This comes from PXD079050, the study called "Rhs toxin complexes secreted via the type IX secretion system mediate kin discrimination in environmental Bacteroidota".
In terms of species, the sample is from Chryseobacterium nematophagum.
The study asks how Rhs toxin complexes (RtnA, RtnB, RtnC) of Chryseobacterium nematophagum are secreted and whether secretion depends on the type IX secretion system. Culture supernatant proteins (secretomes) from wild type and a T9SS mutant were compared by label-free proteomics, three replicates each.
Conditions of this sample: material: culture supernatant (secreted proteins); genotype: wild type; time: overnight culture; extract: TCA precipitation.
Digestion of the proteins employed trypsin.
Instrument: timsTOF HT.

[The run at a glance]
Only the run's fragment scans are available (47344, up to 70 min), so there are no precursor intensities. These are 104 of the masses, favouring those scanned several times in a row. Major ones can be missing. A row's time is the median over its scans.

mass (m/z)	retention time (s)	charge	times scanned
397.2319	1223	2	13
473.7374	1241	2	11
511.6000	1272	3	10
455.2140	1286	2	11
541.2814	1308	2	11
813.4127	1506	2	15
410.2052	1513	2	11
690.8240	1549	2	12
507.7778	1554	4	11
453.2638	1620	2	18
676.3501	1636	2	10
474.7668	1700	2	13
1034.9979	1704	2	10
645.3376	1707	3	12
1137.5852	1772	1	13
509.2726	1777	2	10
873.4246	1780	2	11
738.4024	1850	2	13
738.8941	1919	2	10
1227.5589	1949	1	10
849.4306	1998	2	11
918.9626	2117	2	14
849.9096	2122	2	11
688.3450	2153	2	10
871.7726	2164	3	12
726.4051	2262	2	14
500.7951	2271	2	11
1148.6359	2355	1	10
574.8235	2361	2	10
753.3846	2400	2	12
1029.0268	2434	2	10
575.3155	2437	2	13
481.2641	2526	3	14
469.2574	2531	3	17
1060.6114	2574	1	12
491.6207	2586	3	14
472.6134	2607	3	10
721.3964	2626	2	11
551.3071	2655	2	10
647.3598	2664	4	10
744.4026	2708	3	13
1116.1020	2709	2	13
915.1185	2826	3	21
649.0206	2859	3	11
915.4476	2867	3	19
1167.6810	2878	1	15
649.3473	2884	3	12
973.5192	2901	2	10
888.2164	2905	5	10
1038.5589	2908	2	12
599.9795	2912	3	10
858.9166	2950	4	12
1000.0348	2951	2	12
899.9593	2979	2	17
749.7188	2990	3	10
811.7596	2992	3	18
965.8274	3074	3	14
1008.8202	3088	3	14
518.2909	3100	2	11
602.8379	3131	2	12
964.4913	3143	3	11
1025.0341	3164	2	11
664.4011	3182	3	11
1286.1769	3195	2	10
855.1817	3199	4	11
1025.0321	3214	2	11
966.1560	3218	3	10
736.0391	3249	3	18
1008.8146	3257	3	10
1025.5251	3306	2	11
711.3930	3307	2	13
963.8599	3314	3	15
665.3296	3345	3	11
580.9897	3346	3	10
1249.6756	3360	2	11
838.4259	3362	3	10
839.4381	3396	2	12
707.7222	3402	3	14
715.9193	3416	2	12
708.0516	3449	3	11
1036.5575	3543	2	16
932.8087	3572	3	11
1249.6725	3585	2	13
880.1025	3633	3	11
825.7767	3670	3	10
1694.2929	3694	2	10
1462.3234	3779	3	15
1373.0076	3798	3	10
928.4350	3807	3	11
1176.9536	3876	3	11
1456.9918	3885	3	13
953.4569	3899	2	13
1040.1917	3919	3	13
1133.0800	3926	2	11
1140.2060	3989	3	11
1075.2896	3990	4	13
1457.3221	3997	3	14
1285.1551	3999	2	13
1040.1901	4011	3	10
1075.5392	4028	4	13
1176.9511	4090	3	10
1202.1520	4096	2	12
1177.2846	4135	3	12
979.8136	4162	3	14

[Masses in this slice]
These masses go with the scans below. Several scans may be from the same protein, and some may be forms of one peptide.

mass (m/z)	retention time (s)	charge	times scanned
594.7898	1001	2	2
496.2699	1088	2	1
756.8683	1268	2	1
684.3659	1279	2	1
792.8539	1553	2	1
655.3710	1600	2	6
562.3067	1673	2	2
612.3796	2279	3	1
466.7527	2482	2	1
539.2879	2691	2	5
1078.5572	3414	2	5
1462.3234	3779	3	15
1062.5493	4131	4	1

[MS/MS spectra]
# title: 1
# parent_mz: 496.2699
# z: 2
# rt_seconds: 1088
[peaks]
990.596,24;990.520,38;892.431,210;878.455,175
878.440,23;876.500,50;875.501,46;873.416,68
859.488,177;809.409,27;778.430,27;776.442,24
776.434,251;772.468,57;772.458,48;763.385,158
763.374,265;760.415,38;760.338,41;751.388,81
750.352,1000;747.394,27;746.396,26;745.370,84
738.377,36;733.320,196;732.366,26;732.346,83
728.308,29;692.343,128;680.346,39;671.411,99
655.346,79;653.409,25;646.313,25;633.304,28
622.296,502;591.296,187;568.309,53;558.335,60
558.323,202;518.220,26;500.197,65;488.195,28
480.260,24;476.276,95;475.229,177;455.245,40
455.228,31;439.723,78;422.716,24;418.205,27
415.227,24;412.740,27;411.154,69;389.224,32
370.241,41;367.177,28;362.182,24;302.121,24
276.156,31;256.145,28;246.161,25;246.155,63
Marked peaks: y2 = 246.155; y4 = 418.205; y5 = 475.229; y6 = 622.296; y7 = 750.352; y8 = 878.455; y8++ = 439.723; b3 = 370.241; b7 = 746.396; y7-H2O = 732.346; y7-NH3 = 733.320
Match: IKQFGGDAR (confidence 99%)
Source protein: Thiol-activated cytolysin (D1632_06060, A0A3M7L8V3)

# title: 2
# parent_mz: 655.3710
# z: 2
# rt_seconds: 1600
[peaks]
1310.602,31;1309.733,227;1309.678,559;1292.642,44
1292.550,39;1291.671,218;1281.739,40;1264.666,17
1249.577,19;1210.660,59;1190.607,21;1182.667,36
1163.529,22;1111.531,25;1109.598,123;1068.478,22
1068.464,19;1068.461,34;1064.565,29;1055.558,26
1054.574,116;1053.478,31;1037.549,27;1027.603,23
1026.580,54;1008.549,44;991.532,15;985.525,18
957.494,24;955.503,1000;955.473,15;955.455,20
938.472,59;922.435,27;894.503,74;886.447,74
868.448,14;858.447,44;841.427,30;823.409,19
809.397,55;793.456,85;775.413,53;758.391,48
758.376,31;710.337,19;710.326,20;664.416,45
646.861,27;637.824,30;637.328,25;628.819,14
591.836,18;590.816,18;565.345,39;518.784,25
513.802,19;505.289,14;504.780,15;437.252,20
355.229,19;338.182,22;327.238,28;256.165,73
Marked peaks: y2 = 338.182; y7 = 955.503; y8 = 1054.574; y10 = 1210.660; b3 = 256.165; b4 = 355.229; y6-H2O = 809.397; y7-NH3 = 938.472; y8-NH3 = 1037.549; y8-H2O++ = 518.784; a4 = 327.238; p-NH3++ = 646.861; p = 1309.733
Match: VGVVKLFDNYR (confidence 90%)
Source protein: Thiol-activated cytolysin (D1632_06060, A0A3M7L8V3)

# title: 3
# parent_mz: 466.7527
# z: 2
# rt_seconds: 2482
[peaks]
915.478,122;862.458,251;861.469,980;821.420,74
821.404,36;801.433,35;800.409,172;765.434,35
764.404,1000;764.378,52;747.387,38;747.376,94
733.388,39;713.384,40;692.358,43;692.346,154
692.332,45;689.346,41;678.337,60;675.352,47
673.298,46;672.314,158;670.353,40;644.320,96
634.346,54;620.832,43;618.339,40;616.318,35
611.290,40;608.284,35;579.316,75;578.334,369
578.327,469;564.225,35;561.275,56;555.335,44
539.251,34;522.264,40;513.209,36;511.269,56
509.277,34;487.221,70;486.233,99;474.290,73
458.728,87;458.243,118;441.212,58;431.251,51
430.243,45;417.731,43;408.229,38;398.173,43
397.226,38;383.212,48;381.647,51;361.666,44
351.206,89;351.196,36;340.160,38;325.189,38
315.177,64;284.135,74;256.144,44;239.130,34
Marked peaks: y3 = 351.206; y5 = 578.327; y6 = 764.404; y7 = 861.469; y6-NH3 = 747.387; p-NH3++ = 458.243; internal PWL = 397.226; internal PWLN = 511.269
Match: APWLNFGK (confidence 90%)
Source protein: SusC/RagA family TonB-linked outer membrane protein (D1632_16910, A0A3M7L7P7)

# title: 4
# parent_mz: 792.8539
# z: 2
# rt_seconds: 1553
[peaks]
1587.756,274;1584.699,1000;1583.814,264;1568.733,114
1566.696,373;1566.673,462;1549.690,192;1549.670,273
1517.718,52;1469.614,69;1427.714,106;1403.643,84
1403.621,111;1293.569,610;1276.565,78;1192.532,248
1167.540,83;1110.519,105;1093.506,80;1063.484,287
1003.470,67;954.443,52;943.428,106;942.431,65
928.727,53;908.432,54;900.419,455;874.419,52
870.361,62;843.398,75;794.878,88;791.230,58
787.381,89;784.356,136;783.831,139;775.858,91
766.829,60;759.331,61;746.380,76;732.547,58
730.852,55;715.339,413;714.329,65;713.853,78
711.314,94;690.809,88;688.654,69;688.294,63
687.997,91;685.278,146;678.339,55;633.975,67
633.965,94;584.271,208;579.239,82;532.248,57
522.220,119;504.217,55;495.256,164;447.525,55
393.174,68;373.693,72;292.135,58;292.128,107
Marked peaks: y4 = 495.256; y6 = 715.339; y7 = 843.398; y8 = 900.419; y9 = 1063.484; y9++ = 532.248; y10 = 1192.532; y11 = 1293.569; y12++ = 711.314; b2 = 292.128; b3 = 393.174; b4 = 522.220; b5 = 685.278; b7 = 870.361; y12-H2O = 1403.621; p = 1584.699
Match: YQTEYGQGYYGQK (confidence 99%)
Source protein: SusC/RagA family TonB-linked outer membrane protein (D1632_16910, A0A3M7L7P7)

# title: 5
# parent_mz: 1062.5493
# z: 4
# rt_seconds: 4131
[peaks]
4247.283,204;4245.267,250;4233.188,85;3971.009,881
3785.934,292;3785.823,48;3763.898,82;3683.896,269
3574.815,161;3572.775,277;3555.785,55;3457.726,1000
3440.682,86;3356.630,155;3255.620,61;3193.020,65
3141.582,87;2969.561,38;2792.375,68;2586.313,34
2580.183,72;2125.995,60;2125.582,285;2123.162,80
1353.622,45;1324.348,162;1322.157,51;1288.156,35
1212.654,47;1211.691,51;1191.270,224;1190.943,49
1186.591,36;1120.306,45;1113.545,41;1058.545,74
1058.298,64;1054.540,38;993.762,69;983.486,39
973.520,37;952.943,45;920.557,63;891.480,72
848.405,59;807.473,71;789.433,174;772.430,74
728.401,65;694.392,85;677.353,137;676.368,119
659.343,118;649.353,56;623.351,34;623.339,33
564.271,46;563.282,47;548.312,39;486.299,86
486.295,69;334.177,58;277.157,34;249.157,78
Marked peaks: y4 = 486.295; y5 = 623.351; y6 = 694.392; y7 = 807.473; y8 = 920.557; y10 = 1212.654; y13++ = 728.401; y17+++ = 623.339; y28 = 2969.561; y31 = 3255.620; y32 = 3356.630; y33 = 3457.726; y34+++ = 1190.943; y35 = 3683.896; b2 = 277.157; b3 = 334.177; b5 = 563.282; b6 = 676.368; y6-NH3 = 677.353; y33-NH3 = 3440.682; b6-NH3 = 659.343; b7-NH3 = 772.430; a2 = 249.157; y34+++ M+1 = 1191.270
Match: YIGQTLITTDGNTLLGADDKAGC[+57.0215]AEIVTAAEYLIAHPEIK via the M+1 peak (confidence 40%); or YIGQ[+0.9840]TLITTDGNTLLGADDKAGC[+57.0215]AEIVTAAEYLIAHPEIK (confidence 40%); or another sequence or form (confidence 20%)
Deamidation and a 13C precursor both add about 1 Da.
Source protein: Peptidase T (pepT, A0A3M7LH45), if the peptide is right

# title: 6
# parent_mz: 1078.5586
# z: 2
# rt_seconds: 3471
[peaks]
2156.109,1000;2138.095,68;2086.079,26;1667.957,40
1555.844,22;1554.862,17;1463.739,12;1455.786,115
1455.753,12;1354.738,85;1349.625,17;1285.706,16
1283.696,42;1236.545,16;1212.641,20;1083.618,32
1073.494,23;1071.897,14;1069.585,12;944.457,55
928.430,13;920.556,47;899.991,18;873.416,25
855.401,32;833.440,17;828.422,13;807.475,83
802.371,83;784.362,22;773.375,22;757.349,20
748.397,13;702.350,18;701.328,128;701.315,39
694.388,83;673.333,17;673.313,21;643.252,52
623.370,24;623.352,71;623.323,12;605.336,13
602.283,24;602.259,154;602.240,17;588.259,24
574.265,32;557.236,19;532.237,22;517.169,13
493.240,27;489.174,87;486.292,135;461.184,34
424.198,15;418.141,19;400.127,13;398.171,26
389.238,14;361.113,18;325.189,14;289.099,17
Marked peaks: y3 = 389.238; y4 = 486.292; y5 = 623.352; y6 = 694.388; y7 = 807.475; y8 = 920.556; y9 = 1083.618; y10 = 1212.641; y11 = 1283.696; y12 = 1354.738; y13 = 1455.786; y14 = 1554.862; y15 = 1667.957; b3 = 289.099; b5 = 489.174; b6 = 602.259; b7 = 701.328; b8 = 802.371; b9 = 873.416; b10 = 944.457; b11 = 1073.494; b12 = 1236.545; b13 = 1349.625; y5-H2O = 605.336; b8-H2O = 784.362; b9-H2O = 855.401; a5 = 461.184; a6 = 574.265; a7 = 673.333; p = 2156.109; internal GC[+57.0215]AE = 418.141
Match: AGC[+57.0215]AEIVTAAEYLIAHPEIK (confidence 95%)
Source protein: Peptidase T (pepT, A0A3M7LH45)

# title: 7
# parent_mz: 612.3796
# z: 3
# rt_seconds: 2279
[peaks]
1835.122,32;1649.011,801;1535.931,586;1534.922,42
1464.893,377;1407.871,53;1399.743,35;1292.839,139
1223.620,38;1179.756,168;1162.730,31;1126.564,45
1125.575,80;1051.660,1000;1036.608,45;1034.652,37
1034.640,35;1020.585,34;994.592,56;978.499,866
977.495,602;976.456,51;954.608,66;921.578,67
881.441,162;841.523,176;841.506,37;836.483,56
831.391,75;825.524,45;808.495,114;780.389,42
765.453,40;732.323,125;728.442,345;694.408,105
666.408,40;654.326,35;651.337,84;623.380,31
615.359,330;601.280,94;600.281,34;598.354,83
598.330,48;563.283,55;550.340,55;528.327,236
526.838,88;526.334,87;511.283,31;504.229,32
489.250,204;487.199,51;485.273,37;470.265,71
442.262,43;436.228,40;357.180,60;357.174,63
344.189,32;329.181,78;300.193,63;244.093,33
Marked peaks: y4 = 528.327; y5 = 615.359; y6 = 728.442; y7 = 841.523; y8 = 954.608; y9 = 1051.660; y9++ = 526.334; y10 = 1179.756; y11 = 1292.839; y12 = 1407.871; y13 = 1464.893; y14 = 1535.931; y15 = 1649.011; y15+++ = 550.340; b3 = 300.193; b10 = 994.592; y5-NH3 = 598.330; y9-NH3 = 1034.640; y10-NH3 = 1162.730; b14-NH3++ = 694.408; p = 1835.122; internal AGD = 244.093; internal LAGD = 357.174; y9++ M+1 = 526.838
Match: SVLAGDLKPIIISPQKR (confidence 99%)
Source protein: Thiol-activated cytolysin (D1632_06060, A0A3M7L8V3)

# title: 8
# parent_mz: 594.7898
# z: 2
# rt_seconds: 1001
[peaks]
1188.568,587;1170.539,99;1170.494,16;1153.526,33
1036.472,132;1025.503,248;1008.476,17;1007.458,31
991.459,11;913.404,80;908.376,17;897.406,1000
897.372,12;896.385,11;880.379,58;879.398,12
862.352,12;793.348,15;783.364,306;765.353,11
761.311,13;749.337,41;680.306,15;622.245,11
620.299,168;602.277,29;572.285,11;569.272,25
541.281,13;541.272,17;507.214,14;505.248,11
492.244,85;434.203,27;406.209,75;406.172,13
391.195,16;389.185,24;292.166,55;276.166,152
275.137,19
Marked peaks: y2 = 276.166; y3 = 391.195; y4 = 492.244; y5 = 620.299; y6 = 783.364; y7 = 897.406; y8 = 1025.503; b2 = 292.166; b3 = 406.209; b4 = 569.272; b7 = 913.404; y6-H2O = 765.353; y7-H2O = 879.398; y7-NH3 = 880.379; y8-NH3 = 1008.476; b2-NH3 = 275.137; b3-NH3 = 389.185; b5-NH3 = 680.306; b7-NH3 = 896.385; p = 1188.568; internal NYQ = 406.172
Match: YKNYQTDTR (confidence 99%)
Source protein: SusC/RagA family TonB-linked outer membrane protein (D1632_16910, A0A3M7L7P7)

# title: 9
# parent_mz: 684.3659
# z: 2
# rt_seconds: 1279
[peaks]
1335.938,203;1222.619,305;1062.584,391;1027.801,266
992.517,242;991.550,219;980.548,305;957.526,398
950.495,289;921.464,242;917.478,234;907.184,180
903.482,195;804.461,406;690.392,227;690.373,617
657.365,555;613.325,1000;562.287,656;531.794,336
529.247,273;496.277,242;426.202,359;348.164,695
Marked peaks: y5 = 562.287; y6 = 690.373; y9 = 991.550; y9++ = 496.277; y10 = 1062.584; y10++ = 531.794; y11++ = 613.325; b9 = 921.464
Match: AAYASTLKN[+0.9840]SNVK (confidence 95%)
Source protein: Thiol-activated cytolysin (D1632_06060, A0A3M7L8V3)

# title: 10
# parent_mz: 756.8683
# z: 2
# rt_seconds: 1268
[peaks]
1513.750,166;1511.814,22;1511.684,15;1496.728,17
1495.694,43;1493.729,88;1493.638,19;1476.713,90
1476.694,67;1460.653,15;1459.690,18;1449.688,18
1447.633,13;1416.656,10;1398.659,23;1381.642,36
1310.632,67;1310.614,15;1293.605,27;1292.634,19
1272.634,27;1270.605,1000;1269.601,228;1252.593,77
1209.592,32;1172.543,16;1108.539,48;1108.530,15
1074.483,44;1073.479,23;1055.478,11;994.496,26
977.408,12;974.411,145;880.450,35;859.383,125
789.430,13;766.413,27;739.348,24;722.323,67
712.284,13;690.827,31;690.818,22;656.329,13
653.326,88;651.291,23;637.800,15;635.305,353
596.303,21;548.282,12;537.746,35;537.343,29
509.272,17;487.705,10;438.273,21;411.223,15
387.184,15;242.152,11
Marked peaks: y4 = 509.272; y5 = 596.303; y6 = 653.326; y7 = 766.413; y8 = 880.450; y9 = 994.496; y10 = 1108.539; y11 = 1209.592; y12 = 1310.632; y12-H2O = 1292.634; y12-NH3 = 1293.605; b4-H2O = 387.184
Match: TTTTNNNLGSYQAK (confidence 99%)
Source protein: SusC/RagA family TonB-linked outer membrane protein (D1632_16910, A0A3M7L7P7)

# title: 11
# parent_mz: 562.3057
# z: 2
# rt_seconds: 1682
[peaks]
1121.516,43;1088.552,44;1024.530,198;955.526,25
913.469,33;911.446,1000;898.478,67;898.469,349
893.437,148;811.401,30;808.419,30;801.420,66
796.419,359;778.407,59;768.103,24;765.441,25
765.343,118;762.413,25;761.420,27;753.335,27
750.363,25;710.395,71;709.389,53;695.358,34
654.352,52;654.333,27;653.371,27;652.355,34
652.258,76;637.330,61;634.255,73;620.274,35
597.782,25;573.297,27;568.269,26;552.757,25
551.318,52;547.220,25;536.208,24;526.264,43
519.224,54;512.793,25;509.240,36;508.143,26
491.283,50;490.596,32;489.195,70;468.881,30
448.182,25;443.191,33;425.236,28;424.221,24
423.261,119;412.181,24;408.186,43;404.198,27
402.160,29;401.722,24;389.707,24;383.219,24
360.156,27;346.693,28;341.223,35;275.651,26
Marked peaks: y3 = 423.261; y5 = 551.318; y7 = 709.389; y8 = 796.419; y9 = 911.446; y10 = 1024.530; y8-H2O = 778.407; y8-H2O++ = 389.707; y9-H2O = 893.437
Match: VIDSGTGAYLK (confidence 99%)
Source protein: SusC/RagA family TonB-linked outer membrane protein (D1632_16910, A0A3M7L7P7)

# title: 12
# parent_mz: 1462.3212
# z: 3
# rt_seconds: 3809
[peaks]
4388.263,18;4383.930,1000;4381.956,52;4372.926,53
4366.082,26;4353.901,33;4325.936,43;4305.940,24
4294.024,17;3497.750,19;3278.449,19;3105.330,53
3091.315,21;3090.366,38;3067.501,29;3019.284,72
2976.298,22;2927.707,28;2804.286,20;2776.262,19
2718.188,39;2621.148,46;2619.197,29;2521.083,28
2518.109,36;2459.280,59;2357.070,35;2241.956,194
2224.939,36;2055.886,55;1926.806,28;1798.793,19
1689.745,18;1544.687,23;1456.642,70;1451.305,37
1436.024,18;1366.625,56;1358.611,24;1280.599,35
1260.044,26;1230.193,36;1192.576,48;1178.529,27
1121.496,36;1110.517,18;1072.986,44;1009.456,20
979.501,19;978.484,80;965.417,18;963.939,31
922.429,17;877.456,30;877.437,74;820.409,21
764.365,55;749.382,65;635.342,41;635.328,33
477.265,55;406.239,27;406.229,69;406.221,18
Marked peaks: none made
Match: unassigned

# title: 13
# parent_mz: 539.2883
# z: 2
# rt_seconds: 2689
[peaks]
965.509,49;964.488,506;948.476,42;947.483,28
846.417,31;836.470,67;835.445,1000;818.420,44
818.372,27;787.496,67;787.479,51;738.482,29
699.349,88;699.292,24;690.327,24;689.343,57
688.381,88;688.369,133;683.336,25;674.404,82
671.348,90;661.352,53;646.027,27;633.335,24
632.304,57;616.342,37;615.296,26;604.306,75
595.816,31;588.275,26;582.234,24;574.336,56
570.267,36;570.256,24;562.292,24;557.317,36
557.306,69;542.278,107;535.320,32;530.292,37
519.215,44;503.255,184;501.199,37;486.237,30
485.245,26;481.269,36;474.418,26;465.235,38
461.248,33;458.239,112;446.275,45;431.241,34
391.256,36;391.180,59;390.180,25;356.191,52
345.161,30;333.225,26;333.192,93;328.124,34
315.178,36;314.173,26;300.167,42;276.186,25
Marked peaks: y2 = 333.192; y3 = 446.275; y4 = 574.336; y5 = 688.381; y6 = 835.445; y7 = 964.488; b5 = 632.304; y4-NH3 = 557.306; y5-NH3 = 671.348; y6-NH3 = 818.420; b4-H2O = 486.237; a5 = 604.306; internal NQL = 356.191; internal FNQ = 390.180
Match: IEFNQLWK (confidence 99%)
Source protein: Peptidase T (pepT, A0A3M7LH45)

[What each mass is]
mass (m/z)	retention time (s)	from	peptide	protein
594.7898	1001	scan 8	YKNYQTDTR	SusC/RagA family TonB-linked outer membrane protein (A0A3M7L7P7)
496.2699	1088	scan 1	IKQFGGDAR	Thiol-activated cytolysin (A0A3M7L8V3)
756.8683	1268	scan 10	TTTTNNNLGSYQAK	SusC/RagA family TonB-linked outer membrane protein (A0A3M7L7P7)
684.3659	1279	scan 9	AAYASTLKN[+0.9840]SNVK	Thiol-activated cytolysin (A0A3M7L8V3)
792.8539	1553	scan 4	YQTEYGQGYYGQK	SusC/RagA family TonB-linked outer membrane protein (A0A3M7L7P7)
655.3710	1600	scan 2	VGVVKLFDNYR	Thiol-activated cytolysin (A0A3M7L8V3)
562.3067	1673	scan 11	VIDSGTGAYLK	SusC/RagA family TonB-linked outer membrane protein (A0A3M7L7P7)
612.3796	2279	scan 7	SVLAGDLKPIIISPQKR	Thiol-activated cytolysin (A0A3M7L8V3)
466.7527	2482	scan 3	APWLNFGK	SusC/RagA family TonB-linked outer membrane protein (A0A3M7L7P7)
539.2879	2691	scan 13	IEFNQLWK	pepT
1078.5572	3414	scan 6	AGC[+57.0215]AEIVTAAEYLIAHPEIK	pepT
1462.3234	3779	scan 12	unassigned	-
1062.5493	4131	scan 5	YIGQTLITTDGNTLLGADDKAGC[+57.0215]AEIVTAAEYLIAHPEIK via the M+1 peak (only a guess)	pepT, if the peptide is right

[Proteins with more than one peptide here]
- Scans 1, 2, 7 and 9: 4 peptides of Thiol-activated cytolysin (D1632_06060, A0A3M7L8V3). These scans cover residues 100-116, 297-318 and 472-482 of its 524 residues.
- Scans 3, 4, 8, 10 and 11: 5 peptides of SusC/RagA family TonB-linked outer membrane protein (D1632_16910, A0A3M7L7P7). These scans cover residues 210-222, 423-431, 619-626 and 809-833 of its 1019 residues.
- Scans 6 and 13: 2 peptides of Peptidase T (pepT, A0A3M7LH45). These scans cover residues 4-11 and 155-174 of its 415 residues. Scan 5 may belong here too.